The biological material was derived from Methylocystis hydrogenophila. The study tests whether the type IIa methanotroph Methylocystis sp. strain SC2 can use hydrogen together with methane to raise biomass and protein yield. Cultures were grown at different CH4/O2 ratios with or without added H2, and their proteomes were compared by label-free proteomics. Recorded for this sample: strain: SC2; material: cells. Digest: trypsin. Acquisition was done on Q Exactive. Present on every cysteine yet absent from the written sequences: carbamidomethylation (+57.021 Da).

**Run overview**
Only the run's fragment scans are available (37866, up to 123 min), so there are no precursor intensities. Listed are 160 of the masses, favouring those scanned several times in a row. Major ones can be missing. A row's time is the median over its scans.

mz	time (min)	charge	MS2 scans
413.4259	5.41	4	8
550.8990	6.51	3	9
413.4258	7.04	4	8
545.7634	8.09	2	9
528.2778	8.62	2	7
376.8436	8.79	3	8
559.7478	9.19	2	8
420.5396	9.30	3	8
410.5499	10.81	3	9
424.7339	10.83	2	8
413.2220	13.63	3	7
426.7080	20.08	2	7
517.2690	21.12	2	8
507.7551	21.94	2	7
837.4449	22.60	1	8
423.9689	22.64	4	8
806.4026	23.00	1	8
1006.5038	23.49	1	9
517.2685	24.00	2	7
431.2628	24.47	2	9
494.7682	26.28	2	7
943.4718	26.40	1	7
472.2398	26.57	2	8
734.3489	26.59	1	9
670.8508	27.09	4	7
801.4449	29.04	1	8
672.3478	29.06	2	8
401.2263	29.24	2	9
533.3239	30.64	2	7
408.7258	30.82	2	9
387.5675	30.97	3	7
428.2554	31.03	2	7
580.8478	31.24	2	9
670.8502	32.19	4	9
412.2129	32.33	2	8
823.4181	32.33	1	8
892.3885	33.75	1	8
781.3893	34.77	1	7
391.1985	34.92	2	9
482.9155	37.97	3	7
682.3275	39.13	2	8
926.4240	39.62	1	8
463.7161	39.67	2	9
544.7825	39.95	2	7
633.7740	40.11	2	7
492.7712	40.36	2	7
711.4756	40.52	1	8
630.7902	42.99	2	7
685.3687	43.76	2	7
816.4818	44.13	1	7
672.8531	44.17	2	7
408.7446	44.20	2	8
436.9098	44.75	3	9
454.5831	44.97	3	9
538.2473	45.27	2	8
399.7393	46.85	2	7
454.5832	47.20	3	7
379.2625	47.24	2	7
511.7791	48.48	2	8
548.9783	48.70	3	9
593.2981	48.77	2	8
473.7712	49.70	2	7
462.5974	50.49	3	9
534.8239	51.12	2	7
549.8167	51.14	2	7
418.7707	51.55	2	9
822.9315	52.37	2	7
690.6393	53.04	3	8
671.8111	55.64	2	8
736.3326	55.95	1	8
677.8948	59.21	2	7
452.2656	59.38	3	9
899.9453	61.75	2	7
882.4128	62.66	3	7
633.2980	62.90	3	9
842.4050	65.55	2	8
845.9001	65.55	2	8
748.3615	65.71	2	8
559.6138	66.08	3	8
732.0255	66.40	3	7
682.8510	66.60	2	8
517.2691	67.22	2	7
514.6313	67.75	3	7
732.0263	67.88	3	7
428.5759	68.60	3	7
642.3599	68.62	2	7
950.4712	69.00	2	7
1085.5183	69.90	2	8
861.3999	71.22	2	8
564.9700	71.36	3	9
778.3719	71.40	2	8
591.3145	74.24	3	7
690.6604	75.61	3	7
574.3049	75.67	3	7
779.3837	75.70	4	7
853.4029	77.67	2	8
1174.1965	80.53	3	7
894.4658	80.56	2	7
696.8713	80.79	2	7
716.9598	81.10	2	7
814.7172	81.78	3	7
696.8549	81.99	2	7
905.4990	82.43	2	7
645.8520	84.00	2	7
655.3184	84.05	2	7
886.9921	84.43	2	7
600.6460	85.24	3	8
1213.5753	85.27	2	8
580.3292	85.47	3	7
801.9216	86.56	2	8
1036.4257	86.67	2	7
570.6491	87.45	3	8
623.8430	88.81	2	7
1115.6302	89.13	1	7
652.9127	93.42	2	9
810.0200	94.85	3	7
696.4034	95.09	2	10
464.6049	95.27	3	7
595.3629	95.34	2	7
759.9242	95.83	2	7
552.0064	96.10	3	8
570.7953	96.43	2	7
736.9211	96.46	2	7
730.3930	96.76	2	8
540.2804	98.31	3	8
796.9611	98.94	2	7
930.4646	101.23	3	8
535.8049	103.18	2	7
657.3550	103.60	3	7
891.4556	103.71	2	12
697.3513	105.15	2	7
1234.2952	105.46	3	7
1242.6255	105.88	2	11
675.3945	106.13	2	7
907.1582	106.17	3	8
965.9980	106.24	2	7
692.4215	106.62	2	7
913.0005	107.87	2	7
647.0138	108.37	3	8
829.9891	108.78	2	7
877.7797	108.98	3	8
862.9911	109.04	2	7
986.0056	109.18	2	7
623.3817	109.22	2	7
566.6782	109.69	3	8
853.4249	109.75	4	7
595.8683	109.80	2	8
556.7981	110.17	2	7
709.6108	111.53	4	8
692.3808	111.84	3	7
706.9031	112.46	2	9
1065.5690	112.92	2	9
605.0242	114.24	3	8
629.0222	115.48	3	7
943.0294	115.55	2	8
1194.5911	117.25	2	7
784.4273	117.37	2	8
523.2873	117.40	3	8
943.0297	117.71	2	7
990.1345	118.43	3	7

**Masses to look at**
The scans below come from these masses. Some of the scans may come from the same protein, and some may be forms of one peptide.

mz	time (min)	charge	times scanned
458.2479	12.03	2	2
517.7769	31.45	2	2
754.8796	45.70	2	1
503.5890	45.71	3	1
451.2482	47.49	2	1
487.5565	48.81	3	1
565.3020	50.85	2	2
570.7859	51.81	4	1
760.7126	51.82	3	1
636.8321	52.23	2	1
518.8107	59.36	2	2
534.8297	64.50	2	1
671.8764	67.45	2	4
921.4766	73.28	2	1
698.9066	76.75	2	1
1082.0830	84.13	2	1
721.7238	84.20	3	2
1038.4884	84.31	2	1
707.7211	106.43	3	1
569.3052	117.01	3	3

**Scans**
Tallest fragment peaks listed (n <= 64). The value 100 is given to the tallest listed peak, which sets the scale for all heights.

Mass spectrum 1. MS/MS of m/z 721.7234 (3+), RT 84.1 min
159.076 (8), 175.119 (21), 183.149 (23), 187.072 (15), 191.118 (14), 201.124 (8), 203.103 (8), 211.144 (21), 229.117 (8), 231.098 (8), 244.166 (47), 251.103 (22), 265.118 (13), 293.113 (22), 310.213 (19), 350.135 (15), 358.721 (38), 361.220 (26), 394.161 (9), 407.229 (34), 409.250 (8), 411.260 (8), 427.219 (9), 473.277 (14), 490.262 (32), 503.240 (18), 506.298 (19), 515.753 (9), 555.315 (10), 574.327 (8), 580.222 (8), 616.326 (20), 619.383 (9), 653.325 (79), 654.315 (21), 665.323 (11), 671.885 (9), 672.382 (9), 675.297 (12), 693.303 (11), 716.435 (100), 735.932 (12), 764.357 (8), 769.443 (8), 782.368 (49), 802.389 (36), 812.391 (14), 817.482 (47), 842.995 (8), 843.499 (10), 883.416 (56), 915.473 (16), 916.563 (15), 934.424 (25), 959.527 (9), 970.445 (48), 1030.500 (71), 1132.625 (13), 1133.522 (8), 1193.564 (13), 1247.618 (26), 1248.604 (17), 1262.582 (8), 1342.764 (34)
Ranked matches:
* ADYETLKPLSEVTPIVYPK, 99%
Protein: Electron transfer flavoprotein-ubiquinone oxidoreductase (EHO51_09250, A0A3G8M707, Methylocystis rosea)
Ion assignments: y2 = 244.17; y3 = 407.23; y4 = 506.30; y5 = 619.38; y6 = 716.44; y6++ = 358.72; y7 = 817.48; y10 = 1132.63; y12 = 1342.76; y12++ = 671.89; y13++ = 735.93; y15++ = 843.00; b2 = 187.07; b3 = 350.14; b5 = 580.22; b6 = 693.30; b11 = 1247.62; b6-H2O = 675.30; a2 = 159.08; PIV internal = 310.21; YET internal = 394.16; VTPI internal = 411.26; PLSE internal = 427.22; PIVY internal = 473.28; y12++ isotope = 672.38; y15++ isotope = 843.50

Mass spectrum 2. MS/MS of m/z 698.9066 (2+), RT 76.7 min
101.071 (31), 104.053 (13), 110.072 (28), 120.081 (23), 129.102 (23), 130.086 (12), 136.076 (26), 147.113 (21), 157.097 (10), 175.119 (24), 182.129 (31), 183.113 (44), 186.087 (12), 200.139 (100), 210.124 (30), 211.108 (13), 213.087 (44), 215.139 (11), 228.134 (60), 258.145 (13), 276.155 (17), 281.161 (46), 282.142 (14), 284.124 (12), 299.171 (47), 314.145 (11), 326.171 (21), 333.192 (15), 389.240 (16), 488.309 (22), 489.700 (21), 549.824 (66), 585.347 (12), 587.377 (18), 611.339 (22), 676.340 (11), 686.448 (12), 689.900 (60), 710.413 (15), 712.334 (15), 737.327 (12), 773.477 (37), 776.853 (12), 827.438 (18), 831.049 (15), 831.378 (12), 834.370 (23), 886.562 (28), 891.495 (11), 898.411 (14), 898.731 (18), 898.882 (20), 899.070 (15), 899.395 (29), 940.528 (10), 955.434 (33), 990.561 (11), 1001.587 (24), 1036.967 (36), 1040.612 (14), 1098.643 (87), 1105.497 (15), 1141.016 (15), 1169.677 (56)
Ranked matches:
* QVAPDLSVVVIEK, 99%
Protein: Electron transfer flavoprotein-ubiquinone oxidoreductase (EHO51_09250, A0A3G8M707, Methylocystis rosea)
Ion assignments: y1 = 147.11; y2 = 276.16; y3 = 389.24; y4 = 488.31; y5 = 587.38; y6 = 686.45; y7 = 773.48; y8 = 886.56; y9 = 1001.59; y10 = 1098.64; y10++ = 549.82; y11 = 1169.68; y11++ = 585.35; b2 = 228.13; b3 = 299.17; y1-H2O = 129.10; y1-NH3 = 130.09; y2-H2O = 258.15; b2-H2O = 210.12; b2-NH3 = 211.11; b3-H2O = 281.16; b3-NH3 = 282.14; b9-H2O = 891.50; b10-H2O = 990.56; a1 = 101.07; a2 = 200.14; precursor-H2O++ = 689.90; PD internal = 213.09; APD internal = 284.12; PDL internal = 326.17; PDLSVV internal = 611.34

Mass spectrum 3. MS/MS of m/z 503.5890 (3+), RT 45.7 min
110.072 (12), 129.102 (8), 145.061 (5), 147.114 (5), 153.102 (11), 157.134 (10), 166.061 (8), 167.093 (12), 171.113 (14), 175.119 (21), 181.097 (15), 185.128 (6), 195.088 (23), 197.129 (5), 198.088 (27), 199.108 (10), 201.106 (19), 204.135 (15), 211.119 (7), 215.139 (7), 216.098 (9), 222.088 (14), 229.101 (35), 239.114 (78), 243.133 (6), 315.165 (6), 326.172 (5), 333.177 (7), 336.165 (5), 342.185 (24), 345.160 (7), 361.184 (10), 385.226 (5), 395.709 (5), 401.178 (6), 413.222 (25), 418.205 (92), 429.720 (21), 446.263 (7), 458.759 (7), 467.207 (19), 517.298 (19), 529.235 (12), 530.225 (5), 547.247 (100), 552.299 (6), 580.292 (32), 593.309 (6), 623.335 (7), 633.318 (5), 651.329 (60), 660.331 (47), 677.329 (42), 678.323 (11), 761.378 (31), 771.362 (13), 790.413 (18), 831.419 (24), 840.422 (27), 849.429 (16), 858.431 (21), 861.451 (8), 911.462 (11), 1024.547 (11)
Ranked matches:
* THPMIAPTLEGGER, 99%
Protein: Electron transfer flavoprotein-ubiquinone oxidoreductase (EHO51_09250, A0A3G8M707, Methylocystis rosea)
Ion assignments: y1 = 175.12; y3 = 361.18; y3++ = 181.10; y4 = 418.21; y5 = 547.25; y6 = 660.33; y7 = 761.38; y8 = 858.43; y8++ = 429.72; b2 = 239.11; b3 = 336.17; b4 = 467.21; b5 = 580.29; b6 = 651.33; b8 = 849.43; y4-NH3 = 401.18; y5-H2O = 529.24; y5-NH3 = 530.23; y8-H2O = 840.42; y9-H2O = 911.46; y10-H2O = 1024.55; b6-H2O = 633.32; b8-H2O = 831.42; a2 = 211.12; a5 = 552.30; a6 = 623.34; IA-CO internal = 157.13; PT-CO internal = 171.11; IA internal = 185.13; TL-H2O internal = 197.13; PT internal = 199.11; PM-CO internal = 201.11; TL internal = 215.14; PM internal = 229.10; LE internal = 243.13; PMI internal = 342.19; PMIA internal = 413.22; imm(H) = 110.07
Another precursor seems to contribute: GSALCALEGK, charge 2, m/z 503.25; its peaks: b2 = 145.06; y1 = 147.11; y2 = 204.14; b3 = 216.10; y3 = 333.18; y4 = 446.26; y5 = 517.30; y6 = 677.33; y7 = 790.41; y8 = 861.45

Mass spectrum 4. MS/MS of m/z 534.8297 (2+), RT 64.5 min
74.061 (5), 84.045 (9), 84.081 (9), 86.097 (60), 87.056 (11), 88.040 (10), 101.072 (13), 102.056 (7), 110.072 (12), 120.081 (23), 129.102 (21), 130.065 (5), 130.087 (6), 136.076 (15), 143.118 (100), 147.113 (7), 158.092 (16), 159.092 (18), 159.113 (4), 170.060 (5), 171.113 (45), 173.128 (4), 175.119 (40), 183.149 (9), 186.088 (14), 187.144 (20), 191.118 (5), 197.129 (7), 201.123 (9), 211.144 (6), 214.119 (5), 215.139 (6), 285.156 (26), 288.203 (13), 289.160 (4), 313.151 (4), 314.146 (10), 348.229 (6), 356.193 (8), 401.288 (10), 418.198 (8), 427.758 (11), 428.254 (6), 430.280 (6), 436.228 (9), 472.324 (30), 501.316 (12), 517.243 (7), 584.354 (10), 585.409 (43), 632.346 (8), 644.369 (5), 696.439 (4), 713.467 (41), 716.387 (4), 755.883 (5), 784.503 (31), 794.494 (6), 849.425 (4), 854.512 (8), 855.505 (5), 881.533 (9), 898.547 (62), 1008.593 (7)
Ranked matches:
* AVNAQLAILR, 99%
Protein: C-type cytochrome biogenesis protein CcmI (ccmI, A0ABX6EKK6, Methylocystis rosea)
Ion assignments: y1 = 175.12; y2 = 288.20; y3 = 401.29; y4 = 472.32; y5 = 585.41; y6 = 713.47; y7 = 784.50; y8 = 898.55; b2 = 171.11; b3 = 285.16; b4 = 356.19; y1-NH3 = 158.09; y6-NH3 = 696.44; a2 = 143.12; NA internal = 186.09; VN internal = 214.12; NAQ internal = 314.15; imm(Q-NH3) = 84.05; imm(L/I) = 86.10; imm(N) = 87.06; imm(Q) = 101.07

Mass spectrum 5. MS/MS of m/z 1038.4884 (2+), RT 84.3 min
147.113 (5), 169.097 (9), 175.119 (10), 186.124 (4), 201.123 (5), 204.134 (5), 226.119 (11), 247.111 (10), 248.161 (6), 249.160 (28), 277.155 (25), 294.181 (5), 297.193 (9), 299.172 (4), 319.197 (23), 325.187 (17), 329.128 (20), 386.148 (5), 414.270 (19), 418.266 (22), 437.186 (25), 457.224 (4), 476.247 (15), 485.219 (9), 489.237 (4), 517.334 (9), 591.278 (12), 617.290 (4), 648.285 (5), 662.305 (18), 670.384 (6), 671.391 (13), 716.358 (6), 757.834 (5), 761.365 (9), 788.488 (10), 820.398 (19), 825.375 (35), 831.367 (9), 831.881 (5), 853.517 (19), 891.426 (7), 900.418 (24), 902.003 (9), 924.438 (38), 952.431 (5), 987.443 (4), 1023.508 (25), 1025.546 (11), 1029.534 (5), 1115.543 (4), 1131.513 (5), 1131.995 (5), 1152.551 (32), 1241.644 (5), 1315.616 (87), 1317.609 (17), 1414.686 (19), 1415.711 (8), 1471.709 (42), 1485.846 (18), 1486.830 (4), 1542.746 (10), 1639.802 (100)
Ranked matches:
* LYCPAGVYEVVYADEATR, 99%
Protein: Electron transfer flavoprotein-ubiquinone oxidoreductase (EHO51_09250, A0A3G8M707, Methylocystis rosea)
Ion assignments: y1 = 175.12; y4 = 476.25; y5 = 591.28; y7 = 825.38; y9 = 1023.51; y11 = 1315.62; y13 = 1471.71; y14 = 1542.75; y15 = 1639.80; y15++ = 820.40; y16++ = 900.42; b2 = 277.16; b3 = 437.19; b6 = 662.31; b7 = 761.37; b8 = 924.44; b10 = 1152.55; b12 = 1414.69; a2 = 249.16; PA internal = 169.10; PAG internal = 226.12; PAGV internal = 325.19; CPA internal = 329.13; CPAG internal = 386.15; PAGVYE internal = 617.29

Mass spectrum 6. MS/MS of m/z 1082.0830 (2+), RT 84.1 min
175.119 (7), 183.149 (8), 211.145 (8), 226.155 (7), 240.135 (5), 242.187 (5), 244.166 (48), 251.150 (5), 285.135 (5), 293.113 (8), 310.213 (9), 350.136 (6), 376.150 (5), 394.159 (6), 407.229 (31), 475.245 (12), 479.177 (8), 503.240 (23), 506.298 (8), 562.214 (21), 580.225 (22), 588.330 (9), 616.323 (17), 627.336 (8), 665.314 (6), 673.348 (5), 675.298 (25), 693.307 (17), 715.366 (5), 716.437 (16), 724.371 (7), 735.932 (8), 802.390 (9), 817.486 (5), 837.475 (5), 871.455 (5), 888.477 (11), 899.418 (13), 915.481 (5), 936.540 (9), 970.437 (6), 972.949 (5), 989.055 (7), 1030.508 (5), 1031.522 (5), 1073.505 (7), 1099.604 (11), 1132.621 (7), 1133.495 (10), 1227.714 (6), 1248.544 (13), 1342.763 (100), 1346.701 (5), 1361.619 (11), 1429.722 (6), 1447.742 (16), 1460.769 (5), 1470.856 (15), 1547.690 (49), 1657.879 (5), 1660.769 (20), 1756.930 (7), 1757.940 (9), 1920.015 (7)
The same neutral mass as scan 1, at another charge and at about the same time. Recurring here: that scan's y2, y3, y4, y6, y7, y10, y12 and y13++.
Ranked matches:
* ADYETLKPLSEVTPIVYPK, 99%
Protein: Electron transfer flavoprotein-ubiquinone oxidoreductase (EHO51_09250, A0A3G8M707, Methylocystis rosea)
Ion assignments: y2 = 244.17; y3 = 407.23; y4 = 506.30; y6 = 716.44; y7 = 817.49; y10 = 1132.62; y12 = 1342.76; y13 = 1470.86; y13++ = 735.93; y17++ = 989.06; b3 = 350.14; b4 = 479.18; b5 = 580.23; b6 = 693.31; b12 = 1346.70; b13 = 1447.74; b13++ = 724.37; b15 = 1657.88; b16 = 1756.93; b17 = 1920.02; y2-H2O = 226.16; y11-H2O = 1227.71; b5-H2O = 562.21; b6-H2O = 675.30; b13-H2O = 1429.72; b13-H2O++ = 715.37; a6 = 665.31; PL-CO internal = 183.15; PL internal = 211.15; LK internal = 242.19; YE internal = 293.11; PIV internal = 310.21; YET-H2O internal = 376.15; YET internal = 394.16; PLSEVT internal = 627.34; b16 isotope = 1757.94

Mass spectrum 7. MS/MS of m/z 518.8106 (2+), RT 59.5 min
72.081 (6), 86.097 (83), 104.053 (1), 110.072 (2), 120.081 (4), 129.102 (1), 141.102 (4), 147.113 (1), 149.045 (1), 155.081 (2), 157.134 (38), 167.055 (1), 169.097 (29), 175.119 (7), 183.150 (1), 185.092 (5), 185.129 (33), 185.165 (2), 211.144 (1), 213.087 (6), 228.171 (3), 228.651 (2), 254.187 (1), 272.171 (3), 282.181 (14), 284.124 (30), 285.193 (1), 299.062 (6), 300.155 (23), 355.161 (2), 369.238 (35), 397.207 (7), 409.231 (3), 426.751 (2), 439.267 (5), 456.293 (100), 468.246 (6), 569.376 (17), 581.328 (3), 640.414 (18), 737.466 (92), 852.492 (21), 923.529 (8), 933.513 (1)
Ranked matches:
* LADPAIPIAR, 99%
Protein: Electron transfer flavoprotein-ubiquinone oxidoreductase (EHO51_09250, A0A3G8M707, Methylocystis rosea)
Ion assignments: y1 = 175.12; y4 = 456.29; y5 = 569.38; y5++ = 285.19; y6 = 640.41; y7 = 737.47; y7++ = 369.24; y8 = 852.49; y8++ = 426.75; y9 = 923.53; b2 = 185.13; b3 = 300.16; b4 = 397.21; b5 = 468.25; b6 = 581.33; y4-NH3 = 439.27; a2 = 157.13; PA-CO internal = 141.10; PA internal = 169.10; IP-CO internal = 183.15; DP-CO internal = 185.09; IP internal = 211.14; DP internal = 213.09; PAI internal = 282.18; ADP internal = 284.12; ADPA internal = 355.16; imm(L/I) = 86.10

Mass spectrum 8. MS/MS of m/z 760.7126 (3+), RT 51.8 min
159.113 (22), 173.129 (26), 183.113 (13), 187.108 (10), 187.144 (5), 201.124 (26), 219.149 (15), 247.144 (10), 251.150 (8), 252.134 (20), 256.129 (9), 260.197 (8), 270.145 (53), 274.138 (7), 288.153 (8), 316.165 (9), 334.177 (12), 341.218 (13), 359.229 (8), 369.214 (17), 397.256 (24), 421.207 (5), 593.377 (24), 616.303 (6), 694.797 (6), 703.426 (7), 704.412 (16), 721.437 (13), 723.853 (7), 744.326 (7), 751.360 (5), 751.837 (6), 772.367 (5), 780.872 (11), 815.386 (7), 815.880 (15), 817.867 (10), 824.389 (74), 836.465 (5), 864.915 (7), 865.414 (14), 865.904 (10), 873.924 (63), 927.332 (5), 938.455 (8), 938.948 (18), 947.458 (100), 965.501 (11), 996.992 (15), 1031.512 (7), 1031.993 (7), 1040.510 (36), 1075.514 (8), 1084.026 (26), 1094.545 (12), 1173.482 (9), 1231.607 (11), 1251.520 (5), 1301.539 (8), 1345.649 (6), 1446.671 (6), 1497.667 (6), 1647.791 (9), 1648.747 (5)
Ranked matches:
* LSSVFVSNTNHEEDQPVHLK, 99%
Protein: Electron transfer flavoprotein-ubiquinone oxidoreductase (EHO51_09250, A0A3G8M707, Methylocystis rosea)
Ion assignments: y2 = 260.20; y3 = 397.26; y5 = 593.38; y6 = 721.44; y7 = 836.47; y8 = 965.50; y9 = 1094.55; y10 = 1231.61; y10++ = 616.30; y11 = 1345.65; y12++ = 723.85; y13++ = 780.87; y14++ = 824.39; y15++ = 873.92; y16++ = 947.46; y17++ = 996.99; y18++ = 1040.51; y19++ = 1084.03; b2 = 201.12; b3 = 288.15; y6-NH3 = 704.41; y13-NH3++ = 772.37; y14-H2O++ = 815.39; y14-NH3++ = 815.88; y15-H2O++ = 864.92; y15-NH3++ = 865.41; y16-H2O++ = 938.46; y16-NH3++ = 938.95; y18-NH3++ = 1031.99; y19-NH3++ = 1075.51; b2-H2O = 183.11; b3-H2O = 270.15; b4-H2O = 369.21; b10-H2O = 1031.51; a2 = 173.13; SV-CO internal = 159.11; SV internal = 187.11; VF-CO internal = 219.15; VF internal = 247.14; HL internal = 251.15; SSV-H2O internal = 256.13; SSV internal = 274.14; SVF-H2O internal = 316.17; SVF internal = 334.18; SSVF internal = 421.21

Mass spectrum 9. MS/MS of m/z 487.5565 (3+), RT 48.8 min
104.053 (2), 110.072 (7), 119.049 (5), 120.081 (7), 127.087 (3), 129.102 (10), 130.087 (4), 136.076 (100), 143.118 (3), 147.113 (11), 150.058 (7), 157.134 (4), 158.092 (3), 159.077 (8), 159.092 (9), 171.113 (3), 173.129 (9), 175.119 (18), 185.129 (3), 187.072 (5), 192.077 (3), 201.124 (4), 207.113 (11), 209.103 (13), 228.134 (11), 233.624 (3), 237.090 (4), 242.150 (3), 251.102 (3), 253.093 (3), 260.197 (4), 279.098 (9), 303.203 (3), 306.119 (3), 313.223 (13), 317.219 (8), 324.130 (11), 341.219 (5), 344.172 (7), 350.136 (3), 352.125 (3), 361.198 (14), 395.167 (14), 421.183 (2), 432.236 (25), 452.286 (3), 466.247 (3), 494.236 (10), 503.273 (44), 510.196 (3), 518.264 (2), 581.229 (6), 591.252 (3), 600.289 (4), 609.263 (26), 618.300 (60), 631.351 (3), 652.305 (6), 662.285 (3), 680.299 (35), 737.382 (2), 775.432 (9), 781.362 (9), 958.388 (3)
Ranked matches:
* AHDAVDAYDAAWR, 99%
Protein: a variant or close relative of Electron transfer flavoprotein-ubiquinone oxidoreductase (EHO51_09250, A0A3G8M707, Methylocystis rosea)
Ion assignments: y1 = 175.12; y2 = 361.20; y3 = 432.24; y4 = 503.27; y5 = 618.30; y6 = 781.36; b2 = 209.10; b3 = 324.13; b4 = 395.17; b5 = 494.24; b6 = 609.26; b7 = 680.30; b9 = 958.39; y1-NH3 = 158.09; y2-NH3 = 344.17; y5-H2O = 600.29; b3-H2O = 306.12; b6-H2O = 591.25; b7-H2O = 662.29; a7 = 652.31; AV-CO internal = 143.12; DA-CO internal = 159.08; AV internal = 171.11; DA internal = 187.07; YD-CO internal = 251.10; HD internal = 253.09; YD internal = 279.10; DAY internal = 350.14; imm(H) = 110.07; imm(Y) = 136.08; imm(W) = 159.09

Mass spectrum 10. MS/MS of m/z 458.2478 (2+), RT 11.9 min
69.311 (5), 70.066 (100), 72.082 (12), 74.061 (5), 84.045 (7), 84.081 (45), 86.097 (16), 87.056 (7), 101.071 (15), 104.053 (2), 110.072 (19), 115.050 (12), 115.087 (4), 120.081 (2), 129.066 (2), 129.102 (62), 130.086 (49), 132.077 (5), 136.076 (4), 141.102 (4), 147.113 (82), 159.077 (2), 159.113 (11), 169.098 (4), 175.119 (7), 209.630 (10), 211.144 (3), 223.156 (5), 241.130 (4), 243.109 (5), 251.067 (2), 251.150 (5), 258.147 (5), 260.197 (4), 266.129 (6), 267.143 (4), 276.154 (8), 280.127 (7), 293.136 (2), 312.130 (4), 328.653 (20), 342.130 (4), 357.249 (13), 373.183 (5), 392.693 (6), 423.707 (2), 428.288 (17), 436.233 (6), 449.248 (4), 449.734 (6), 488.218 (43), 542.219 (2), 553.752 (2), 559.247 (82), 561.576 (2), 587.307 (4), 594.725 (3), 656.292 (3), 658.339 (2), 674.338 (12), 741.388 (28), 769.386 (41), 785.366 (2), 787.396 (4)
Ranked matches:
* TRDDAPLK, 99%
Protein: Electron transfer flavoprotein-ubiquinone oxidoreductase (EHO51_09250, A0A3G8M707, Methylocystis rosea)
Ion assignments: y1 = 147.11; y2 = 260.20; y3 = 357.25; y4 = 428.29; y6 = 658.34; b3 = 373.18; b5 = 559.25; b5++ = 280.13; b6 = 656.29; b6++ = 328.65; b7 = 769.39; y1-H2O = 129.10; y1-NH3 = 130.09; b2-NH3 = 241.13; b5-NH3 = 542.22; a1 = 74.06; a7 = 741.39; precursor-H2O++ = 449.25; precursor-NH3++ = 449.73; AP-CO internal = 141.10; AP internal = 169.10; PL internal = 211.14; imm(P) = 70.07; imm(K-NH3) = 84.08; imm(L/I) = 86.10

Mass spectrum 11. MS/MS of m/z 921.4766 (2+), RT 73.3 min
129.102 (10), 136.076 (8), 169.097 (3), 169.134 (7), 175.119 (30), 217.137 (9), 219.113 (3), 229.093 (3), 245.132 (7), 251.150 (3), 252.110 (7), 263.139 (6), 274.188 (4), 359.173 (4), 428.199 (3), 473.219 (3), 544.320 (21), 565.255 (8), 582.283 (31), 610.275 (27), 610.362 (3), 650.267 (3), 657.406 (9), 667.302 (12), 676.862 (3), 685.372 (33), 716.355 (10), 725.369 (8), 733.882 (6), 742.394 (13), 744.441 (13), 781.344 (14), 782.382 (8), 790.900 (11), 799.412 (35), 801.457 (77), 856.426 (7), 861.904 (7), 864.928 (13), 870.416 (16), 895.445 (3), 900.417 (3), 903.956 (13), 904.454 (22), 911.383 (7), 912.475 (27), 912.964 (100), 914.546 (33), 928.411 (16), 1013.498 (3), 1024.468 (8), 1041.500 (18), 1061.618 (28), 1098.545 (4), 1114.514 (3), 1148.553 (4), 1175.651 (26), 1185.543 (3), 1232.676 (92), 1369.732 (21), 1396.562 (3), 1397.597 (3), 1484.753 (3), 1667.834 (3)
Ranked matches:
* LMNNHGNFIGSLGNVVR, 99%
Protein: Electron transfer flavoprotein-ubiquinone oxidoreductase (EHO51_09250, A0A3G8M707, Methylocystis rosea)
Ion assignments: y1 = 175.12; y2 = 274.19; y5 = 544.32; y6 = 657.41; y7 = 744.44; y8 = 801.46; y9 = 914.55; y10 = 1061.62; y11 = 1175.65; y12 = 1232.68; y13 = 1369.73; y13++ = 685.37; y14++ = 742.39; y15++ = 799.41; y16++ = 864.93; b2 = 245.13; b3 = 359.17; b4 = 473.22; b5 = 610.28; b6 = 667.30; b7 = 781.34; b8 = 928.41; b9 = 1041.50; b11 = 1185.54; b16 = 1667.83; y13-NH3++ = 676.86; y14-NH3++ = 733.88; y15-NH3++ = 790.90; y16-NH3++ = 856.43; b6-NH3 = 650.27; b8-NH3 = 911.38; b9-NH3 = 1024.47; a2 = 217.14; a5 = 582.28; a8 = 900.42; a9 = 1013.50; precursor-H2O++ = 912.48; precursor-NH3++ = 912.96; NN internal = 229.09; NH internal = 252.11

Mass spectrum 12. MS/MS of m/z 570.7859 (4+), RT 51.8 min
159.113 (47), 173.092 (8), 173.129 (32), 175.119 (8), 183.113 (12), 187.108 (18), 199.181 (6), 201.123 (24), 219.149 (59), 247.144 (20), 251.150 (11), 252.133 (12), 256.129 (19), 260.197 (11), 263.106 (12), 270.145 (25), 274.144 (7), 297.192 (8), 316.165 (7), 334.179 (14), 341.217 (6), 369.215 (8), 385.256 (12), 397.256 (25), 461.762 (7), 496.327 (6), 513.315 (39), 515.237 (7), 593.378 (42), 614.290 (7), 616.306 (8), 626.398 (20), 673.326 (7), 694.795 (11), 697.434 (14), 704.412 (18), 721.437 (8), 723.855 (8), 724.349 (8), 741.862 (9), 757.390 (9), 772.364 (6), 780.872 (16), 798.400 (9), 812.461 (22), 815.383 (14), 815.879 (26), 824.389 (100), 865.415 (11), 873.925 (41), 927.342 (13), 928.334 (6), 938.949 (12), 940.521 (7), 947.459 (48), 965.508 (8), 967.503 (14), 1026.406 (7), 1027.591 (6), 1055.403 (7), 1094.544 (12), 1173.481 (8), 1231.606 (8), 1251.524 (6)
Same neutral mass as scan 8, in a different charge state and at about the same time. Shared peaks include that scan's y9, y10, y10++, y12++, y13++, y14++, y15++ and y16++.
Ranked matches:
* LSSVFVSNTNHEEDQPVHLK, 99%
Protein: Electron transfer flavoprotein-ubiquinone oxidoreductase (EHO51_09250, A0A3G8M707, Methylocystis rosea)
Ion assignments: y2 = 260.20; y3 = 397.26; y4 = 496.33; y5 = 593.38; y5++ = 297.19; y6 = 721.44; y8 = 965.51; y9 = 1094.54; y10 = 1231.61; y10++ = 616.31; y11++ = 673.33; y12++ = 723.86; y13++ = 780.87; y14++ = 824.39; y15++ = 873.93; y16++ = 947.46; b2 = 201.12; y6-NH3 = 704.41; y13-NH3++ = 772.36; y14-H2O++ = 815.38; y14-NH3++ = 815.88; y15-NH3++ = 865.42; y16-NH3++ = 938.95; b2-H2O = 183.11; b3-H2O = 270.15; b4-H2O = 369.22; a2 = 173.13; SV-CO internal = 159.11; SV internal = 187.11; VF-CO internal = 219.15; VF internal = 247.14; HL internal = 251.15; SVF-H2O internal = 316.17; SVF internal = 334.18

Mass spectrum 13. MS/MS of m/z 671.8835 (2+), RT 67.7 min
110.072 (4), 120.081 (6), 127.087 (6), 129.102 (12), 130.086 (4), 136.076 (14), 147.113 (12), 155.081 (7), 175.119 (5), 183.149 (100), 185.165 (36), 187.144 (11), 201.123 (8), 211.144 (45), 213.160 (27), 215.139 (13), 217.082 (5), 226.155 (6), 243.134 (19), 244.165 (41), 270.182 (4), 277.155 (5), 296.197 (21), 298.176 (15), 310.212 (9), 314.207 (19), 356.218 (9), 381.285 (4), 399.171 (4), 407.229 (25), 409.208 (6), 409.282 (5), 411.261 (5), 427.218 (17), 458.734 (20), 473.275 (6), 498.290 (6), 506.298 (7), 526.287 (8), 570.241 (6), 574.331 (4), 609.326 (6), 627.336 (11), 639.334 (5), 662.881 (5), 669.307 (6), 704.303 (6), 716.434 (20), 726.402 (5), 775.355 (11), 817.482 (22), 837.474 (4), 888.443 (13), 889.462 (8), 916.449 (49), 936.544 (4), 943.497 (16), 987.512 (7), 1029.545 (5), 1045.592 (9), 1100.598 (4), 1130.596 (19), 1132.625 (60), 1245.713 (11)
Relative to scan 1, the neutral mass is about 820.40 Da lighter. Recurring here: that scan's y2, y3, y4, y6, y7 and y10. Moved by the same mass: that scan's b11 to 427.22 (b4 here).
Ranked matches:
* PLSEVTPIVYPK, 99%
Protein: Electron transfer flavoprotein-ubiquinone oxidoreductase (EHO51_09250, A0A3G8M707, Methylocystis rosea)
Ion assignments: y1 = 147.11; y2 = 244.17; y3 = 407.23; y4 = 506.30; y6 = 716.43; y7 = 817.48; y9 = 1045.59; y10 = 1132.63; y11 = 1245.71; b2 = 211.14; b3 = 298.18; b4 = 427.22; b5 = 526.29; b6 = 627.34; b8 = 837.47; b9 = 936.54; y1-H2O = 129.10; y1-NH3 = 130.09; y2-H2O = 226.16; b4-H2O = 409.21; b6-H2O = 609.33; a2 = 183.15; a3 = 270.18; a5 = 498.29; precursor-H2O++ = 662.88; IV-CO internal = 185.17; LS internal = 201.12; IV internal = 213.16; SE internal = 217.08; PIV internal = 310.21; VTPI internal = 411.26; PIVY internal = 473.28; imm(Y) = 136.08

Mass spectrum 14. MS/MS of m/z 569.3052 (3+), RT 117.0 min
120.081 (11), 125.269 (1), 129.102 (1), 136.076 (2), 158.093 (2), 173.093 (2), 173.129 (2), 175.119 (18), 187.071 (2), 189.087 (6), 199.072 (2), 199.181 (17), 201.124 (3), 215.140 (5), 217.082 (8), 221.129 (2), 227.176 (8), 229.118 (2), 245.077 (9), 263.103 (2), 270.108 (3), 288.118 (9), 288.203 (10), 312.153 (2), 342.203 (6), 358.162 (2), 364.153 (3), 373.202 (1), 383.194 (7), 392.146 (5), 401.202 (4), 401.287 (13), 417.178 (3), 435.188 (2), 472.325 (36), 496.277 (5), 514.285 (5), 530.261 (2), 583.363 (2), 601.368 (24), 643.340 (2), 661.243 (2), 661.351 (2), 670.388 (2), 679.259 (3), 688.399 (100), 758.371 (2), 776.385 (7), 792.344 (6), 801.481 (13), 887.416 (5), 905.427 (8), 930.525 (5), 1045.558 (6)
Ranked matches:
* ILDATFDEISEALLR, 99%
Protein: Integration host factor subunit alpha (F7D13_06130, A0ABX6EN82, Methylocystis rosea)
Ion assignments: y1 = 175.12; y2 = 288.20; y3 = 401.29; y4 = 472.33; y5 = 601.37; y6 = 688.40; y7 = 801.48; y8 = 930.53; y9 = 1045.56; b2 = 227.18; b3 = 342.20; b5 = 514.29; b6 = 661.35; b7 = 776.39; b8 = 905.43; y1-NH3 = 158.09; y6-H2O = 670.39; b5-H2O = 496.28; b6-H2O = 643.34; b7-H2O = 758.37; b8-H2O = 887.42; a2 = 199.18; AT internal = 173.09; IS-CO internal = 173.13; DA internal = 187.07; SE-CO internal = 189.09; SE-H2O internal = 199.07; IS internal = 201.12; SE internal = 217.08; LD internal = 229.12; DE internal = 245.08; FD internal = 263.10; DAT-H2O internal = 270.11; DAT internal = 288.12; DEI internal = 358.16; TFD internal = 364.15; FDE internal = 392.15; LDAT internal = 401.20; DATF internal = 435.19; imm(F) = 120.08

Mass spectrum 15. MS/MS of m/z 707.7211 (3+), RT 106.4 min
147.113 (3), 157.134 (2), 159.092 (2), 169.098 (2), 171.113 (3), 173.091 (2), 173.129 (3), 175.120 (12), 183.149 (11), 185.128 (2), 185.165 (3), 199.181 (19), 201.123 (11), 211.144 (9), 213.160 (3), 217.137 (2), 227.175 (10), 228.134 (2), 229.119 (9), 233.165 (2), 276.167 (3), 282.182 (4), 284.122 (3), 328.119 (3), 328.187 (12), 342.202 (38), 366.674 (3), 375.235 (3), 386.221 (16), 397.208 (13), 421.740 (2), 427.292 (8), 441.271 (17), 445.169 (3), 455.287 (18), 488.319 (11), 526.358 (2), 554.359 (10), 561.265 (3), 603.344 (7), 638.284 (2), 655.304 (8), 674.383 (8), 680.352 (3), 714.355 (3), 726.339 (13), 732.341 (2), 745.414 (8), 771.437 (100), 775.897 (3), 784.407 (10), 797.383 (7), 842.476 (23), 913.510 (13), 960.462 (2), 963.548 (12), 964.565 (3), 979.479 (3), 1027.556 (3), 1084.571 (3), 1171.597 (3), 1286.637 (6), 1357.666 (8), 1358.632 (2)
Ranked matches:
* IIDLVPLADSGNAAPADLLSR, 99%
Protein: Uncharacterized protein (F7D13_18175, A0ABX6ESN3, Methylocystis rosea)
Ion assignments: y1 = 175.12; y3 = 375.24; y4 = 488.32; y5 = 603.34; y6 = 674.38; y7 = 771.44; y7++ = 386.22; y8 = 842.48; y8++ = 421.74; y9 = 913.51; y10 = 1027.56; y11 = 1084.57; y12 = 1171.60; y13 = 1286.64; y14 = 1357.67; y16++ = 784.41; b2 = 227.18; b3 = 342.20; b4 = 455.29; b5 = 554.36; y16-NH3++ = 775.90; a2 = 199.18; a4 = 427.29; a5 = 526.36; LA-CO internal = 157.13; AP internal = 169.10; LS-CO internal = 173.13; PL-CO internal = 183.15; LA internal = 185.13; LV-CO internal = 185.17; LS internal = 201.12; PL internal = 211.14; LV internal = 213.16; ID internal = 229.12; PLA internal = 282.18; PAD internal = 284.12; DLV internal = 328.19; PLAD internal = 397.21; IDLV internal = 441.27

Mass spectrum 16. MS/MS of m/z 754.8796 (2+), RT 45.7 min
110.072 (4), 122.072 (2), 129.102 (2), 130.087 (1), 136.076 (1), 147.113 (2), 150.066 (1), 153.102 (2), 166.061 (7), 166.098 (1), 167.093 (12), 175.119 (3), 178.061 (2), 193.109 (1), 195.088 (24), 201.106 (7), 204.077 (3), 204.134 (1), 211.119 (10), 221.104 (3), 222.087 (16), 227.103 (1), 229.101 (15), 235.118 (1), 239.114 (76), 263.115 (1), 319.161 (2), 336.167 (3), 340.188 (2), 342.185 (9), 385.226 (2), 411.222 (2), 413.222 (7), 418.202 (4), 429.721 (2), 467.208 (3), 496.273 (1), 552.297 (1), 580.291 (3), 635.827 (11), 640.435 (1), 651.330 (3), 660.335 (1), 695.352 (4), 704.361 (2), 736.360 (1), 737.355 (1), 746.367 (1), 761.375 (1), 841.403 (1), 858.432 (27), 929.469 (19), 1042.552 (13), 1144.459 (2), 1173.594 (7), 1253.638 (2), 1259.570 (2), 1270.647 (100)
Same neutral mass as scan 3, at another charge and at about the same time. The peaks in common include that scan's b5, b6, y1, y4, y6, y7, y8 and y8++.
Ranked matches:
* THPMIAPTLEGGER, 99%
Protein: Electron transfer flavoprotein-ubiquinone oxidoreductase (EHO51_09250, A0A3G8M707, Methylocystis rosea)
Ion assignments: y1 = 175.12; y4 = 418.20; y6 = 660.34; y7 = 761.38; y8 = 858.43; y8++ = 429.72; y9 = 929.47; y10 = 1042.55; y11 = 1173.59; y12 = 1270.65; y12++ = 635.83; y13++ = 704.36; b2 = 239.11; b3 = 336.17; b4 = 467.21; b5 = 580.29; b6 = 651.33; y8-NH3 = 841.40; y13-H2O++ = 695.35; b2-H2O = 221.10; a2 = 211.12; a5 = 552.30; precursor-NH3++ = 746.37; PM-CO internal = 201.11; PM internal = 229.10; HP internal = 235.12; PMI internal = 342.19; PMIA internal = 413.22; imm(H) = 110.07

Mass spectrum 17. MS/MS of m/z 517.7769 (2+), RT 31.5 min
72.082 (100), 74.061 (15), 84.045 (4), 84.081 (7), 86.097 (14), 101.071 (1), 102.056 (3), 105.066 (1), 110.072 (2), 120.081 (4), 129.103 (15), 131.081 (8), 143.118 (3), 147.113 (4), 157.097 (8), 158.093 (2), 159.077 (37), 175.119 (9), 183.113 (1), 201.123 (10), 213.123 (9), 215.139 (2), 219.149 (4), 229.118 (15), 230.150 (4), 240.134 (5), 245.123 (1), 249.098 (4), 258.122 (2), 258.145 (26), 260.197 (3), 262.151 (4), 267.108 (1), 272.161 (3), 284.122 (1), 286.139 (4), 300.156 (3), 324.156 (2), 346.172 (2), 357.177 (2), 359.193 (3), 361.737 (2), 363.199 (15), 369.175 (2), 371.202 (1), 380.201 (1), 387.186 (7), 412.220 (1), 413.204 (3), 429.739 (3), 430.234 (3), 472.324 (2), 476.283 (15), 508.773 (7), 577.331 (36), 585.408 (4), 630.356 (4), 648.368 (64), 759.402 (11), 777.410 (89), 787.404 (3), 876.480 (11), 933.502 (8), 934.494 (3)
Ranked matches:
* TGVEATITSR, 99%
Protein: Integration host factor subunit alpha (F7D13_06130, A0ABX6EN82, Methylocystis rosea)
Ion assignments: y1 = 175.12; y2 = 262.15; y3 = 363.20; y4 = 476.28; y5 = 577.33; y6 = 648.37; y7 = 777.41; y8 = 876.48; y9 = 933.50; b2 = 159.08; b3 = 258.15; b4 = 387.19; y1-NH3 = 158.09; y2-NH3 = 245.12; y3-NH3 = 346.17; y6-H2O = 630.36; y7-H2O = 759.40; y7-H2O++ = 380.20; y8-H2O++ = 429.74; y8-NH3++ = 430.23; b3-H2O = 240.13; b4-H2O = 369.18; a1 = 74.06; a2 = 131.08; a3 = 230.15; a4 = 359.19; precursor-H2O++ = 508.77; GV-CO internal = 129.10; GV internal = 157.10; VE-CO internal = 201.12; TI internal = 215.14; VE internal = 229.12; GVE internal = 286.14; VEA internal = 300.16; GVEA internal = 357.18; imm(V) = 72.08; imm(E-H2O) = 84.05; imm(L/I) = 86.10; imm(E) = 102.06

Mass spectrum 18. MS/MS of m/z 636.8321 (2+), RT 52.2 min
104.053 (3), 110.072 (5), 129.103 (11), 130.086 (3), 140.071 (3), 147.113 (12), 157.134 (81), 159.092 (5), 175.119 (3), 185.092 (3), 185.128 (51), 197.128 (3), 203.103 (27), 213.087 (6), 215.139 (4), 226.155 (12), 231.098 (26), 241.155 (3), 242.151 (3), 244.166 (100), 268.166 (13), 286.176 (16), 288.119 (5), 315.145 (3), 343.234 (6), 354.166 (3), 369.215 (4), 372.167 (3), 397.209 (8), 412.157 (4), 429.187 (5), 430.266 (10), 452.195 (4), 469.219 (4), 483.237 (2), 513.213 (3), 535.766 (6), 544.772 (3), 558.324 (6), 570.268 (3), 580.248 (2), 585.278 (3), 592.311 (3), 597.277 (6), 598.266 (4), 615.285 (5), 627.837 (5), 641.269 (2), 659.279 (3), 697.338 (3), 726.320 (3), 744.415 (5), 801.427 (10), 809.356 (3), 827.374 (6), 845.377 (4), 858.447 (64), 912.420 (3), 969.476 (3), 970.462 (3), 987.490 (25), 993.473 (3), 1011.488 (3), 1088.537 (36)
Ranked matches:
* ALTEGGWQSVPK, 99%
Protein: Electron transfer flavoprotein-ubiquinone oxidoreductase (EHO51_09250, A0A3G8M707, Methylocystis rosea)
Ion assignments: y1 = 147.11; y2 = 244.17; y3 = 343.23; y4 = 430.27; y5 = 558.32; y7 = 801.43; y8 = 858.45; y9 = 987.49; y10 = 1088.54; y10++ = 544.77; b2 = 185.13; b3 = 286.18; y1-H2O = 129.10; y1-NH3 = 130.09; y2-H2O = 226.16; y9-H2O = 969.48; y9-NH3 = 970.46; y10-H2O++ = 535.77; y11-H2O++ = 592.31; b3-H2O = 268.17; b4-H2O = 397.21; b9-H2O = 912.42; b10-H2O = 1011.49; a2 = 157.13; VP internal = 197.13; TE-CO internal = 203.10; TE-H2O internal = 213.09; LT internal = 215.14; TE internal = 231.10; TEG internal = 288.12; WQ internal = 315.15; GWQ internal = 372.17; GGWQ internal = 429.19; imm(W) = 159.09

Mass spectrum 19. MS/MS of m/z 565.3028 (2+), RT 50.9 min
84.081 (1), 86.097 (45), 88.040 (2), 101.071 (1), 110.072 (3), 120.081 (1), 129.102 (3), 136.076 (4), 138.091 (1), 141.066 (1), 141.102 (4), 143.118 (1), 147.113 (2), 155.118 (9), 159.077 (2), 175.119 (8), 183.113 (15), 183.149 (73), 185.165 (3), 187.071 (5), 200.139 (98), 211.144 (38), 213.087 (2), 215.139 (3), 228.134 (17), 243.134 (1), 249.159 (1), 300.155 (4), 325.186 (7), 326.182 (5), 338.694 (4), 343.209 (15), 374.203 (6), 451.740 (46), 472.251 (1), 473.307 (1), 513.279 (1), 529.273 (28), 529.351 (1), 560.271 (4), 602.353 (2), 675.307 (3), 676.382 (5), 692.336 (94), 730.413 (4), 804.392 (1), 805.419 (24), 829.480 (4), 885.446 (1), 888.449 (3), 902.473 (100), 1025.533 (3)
Ranked matches:
* NLPIYGEPAR, 99%
Protein: Electron transfer flavoprotein-ubiquinone oxidoreductase (EHO51_09250, A0A3G8M707, Methylocystis rosea)
Ion assignments: y1 = 175.12; y3 = 343.21; y4 = 472.25; y5 = 529.27; y6 = 692.34; y7 = 805.42; y8 = 902.47; y8++ = 451.74; b2 = 228.13; b3 = 325.19; y3-NH3 = 326.18; y6-NH3 = 675.31; y8-NH3 = 885.45; a2 = 200.14; GE-CO internal = 159.08; LP-CO internal = 183.15; GE internal = 187.07; LP internal = 211.14; PIYGE internal = 560.27; imm(L/I) = 86.10; imm(Y) = 136.08

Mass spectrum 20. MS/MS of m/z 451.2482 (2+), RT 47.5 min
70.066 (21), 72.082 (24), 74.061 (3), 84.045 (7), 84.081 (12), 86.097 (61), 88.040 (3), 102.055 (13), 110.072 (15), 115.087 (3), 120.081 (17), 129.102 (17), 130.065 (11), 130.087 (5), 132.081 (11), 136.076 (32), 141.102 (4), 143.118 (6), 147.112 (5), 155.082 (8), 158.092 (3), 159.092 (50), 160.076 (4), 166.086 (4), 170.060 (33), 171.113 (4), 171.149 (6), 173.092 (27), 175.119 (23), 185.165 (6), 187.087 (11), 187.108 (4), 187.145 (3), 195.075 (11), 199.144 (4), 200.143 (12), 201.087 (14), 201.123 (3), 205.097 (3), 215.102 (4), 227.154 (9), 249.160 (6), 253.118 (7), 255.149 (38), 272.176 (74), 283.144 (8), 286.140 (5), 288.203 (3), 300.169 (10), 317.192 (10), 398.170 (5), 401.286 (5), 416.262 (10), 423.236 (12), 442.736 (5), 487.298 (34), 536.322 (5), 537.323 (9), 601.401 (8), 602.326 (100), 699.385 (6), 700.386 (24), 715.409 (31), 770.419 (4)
Ranked matches:
* WIDAVAAR, 99%
Protein: WD40 repeat domain-containing protein (F7D13_01855, A0ABX6EEG3, Methylocystis rosea)
Ion assignments: y1 = 175.12; y3 = 317.19; y4 = 416.26; y5 = 487.30; y6 = 602.33; y7 = 715.41; b2 = 300.17; y1-NH3 = 158.09; a2 = 272.18; precursor-NH3++ = 442.74; AV-CO internal = 143.12; AV internal = 171.11; DAV internal = 286.14; imm(V) = 72.08; imm(L/I) = 86.10; imm(D) = 88.04; imm(W) = 159.09

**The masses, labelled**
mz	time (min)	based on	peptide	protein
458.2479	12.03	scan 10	TRDDAPLK	Electron transfer flavoprotein-ubiquinone oxidoreductase (A0A3G8M707)
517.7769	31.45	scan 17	TGVEATITSR	Integration host factor subunit alpha (A0ABX6EN82)
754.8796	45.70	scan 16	THPMIAPTLEGGER	Electron transfer flavoprotein-ubiquinone oxidoreductase (A0A3G8M707)
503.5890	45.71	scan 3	THPMIAPTLEGGER	Electron transfer flavoprotein-ubiquinone oxidoreductase (A0A3G8M707)
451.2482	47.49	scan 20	WIDAVAAR	WD40 repeat domain-containing protein (A0ABX6EEG3)
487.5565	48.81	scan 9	AHDAVDAYDAAWR	a variant or close relative of Electron transfer flavoprotein-ubiquinone oxidoreductase (A0A3G8M707)
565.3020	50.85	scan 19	NLPIYGEPAR	Electron transfer flavoprotein-ubiquinone oxidoreductase (A0A3G8M707)
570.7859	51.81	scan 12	LSSVFVSNTNHEEDQPVHLK	Electron transfer flavoprotein-ubiquinone oxidoreductase (A0A3G8M707)
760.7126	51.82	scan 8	LSSVFVSNTNHEEDQPVHLK	Electron transfer flavoprotein-ubiquinone oxidoreductase (A0A3G8M707)
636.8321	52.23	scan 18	ALTEGGWQSVPK	Electron transfer flavoprotein-ubiquinone oxidoreductase (A0A3G8M707)
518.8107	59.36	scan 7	LADPAIPIAR	Electron transfer flavoprotein-ubiquinone oxidoreductase (A0A3G8M707)
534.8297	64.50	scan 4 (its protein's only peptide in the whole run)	AVNAQLAILR	ccmI (rests on one peptide)
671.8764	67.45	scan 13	PLSEVTPIVYPK	Electron transfer flavoprotein-ubiquinone oxidoreductase (A0A3G8M707)
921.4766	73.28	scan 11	LMNNHGNFIGSLGNVVR	Electron transfer flavoprotein-ubiquinone oxidoreductase (A0A3G8M707)
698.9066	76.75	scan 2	QVAPDLSVVVIEK	Electron transfer flavoprotein-ubiquinone oxidoreductase (A0A3G8M707)
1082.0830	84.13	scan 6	ADYETLKPLSEVTPIVYPK	Electron transfer flavoprotein-ubiquinone oxidoreductase (A0A3G8M707)
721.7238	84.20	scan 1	ADYETLKPLSEVTPIVYPK	Electron transfer flavoprotein-ubiquinone oxidoreductase (A0A3G8M707)
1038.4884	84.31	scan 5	LYCPAGVYEVVYADEATR	Electron transfer flavoprotein-ubiquinone oxidoreductase (A0A3G8M707)
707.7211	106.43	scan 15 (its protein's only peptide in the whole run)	IIDLVPLADSGNAAPADLLSR	Uncharacterized protein (A0ABX6ESN3) (rests on one peptide)
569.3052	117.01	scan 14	ILDATFDEISEALLR	Integration host factor subunit alpha (A0ABX6EN82)

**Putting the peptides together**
- Scans 1, 2, 3, 5, 6, 7, 8, 9, 10, 11, 12, 13, 16, 18 and 19: 12 peptides of Electron transfer flavoprotein-ubiquinone oxidoreductase (EHO51_09250, A0A3G8M707, Methylocystis rosea) or of its close relatives.
- Scans 14 and 17: 2 peptides of Integration host factor subunit alpha (F7D13_06130, A0ABX6EN82, Methylocystis rosea). These scans cover residues 35-49 and 76-85 of its 110 residues.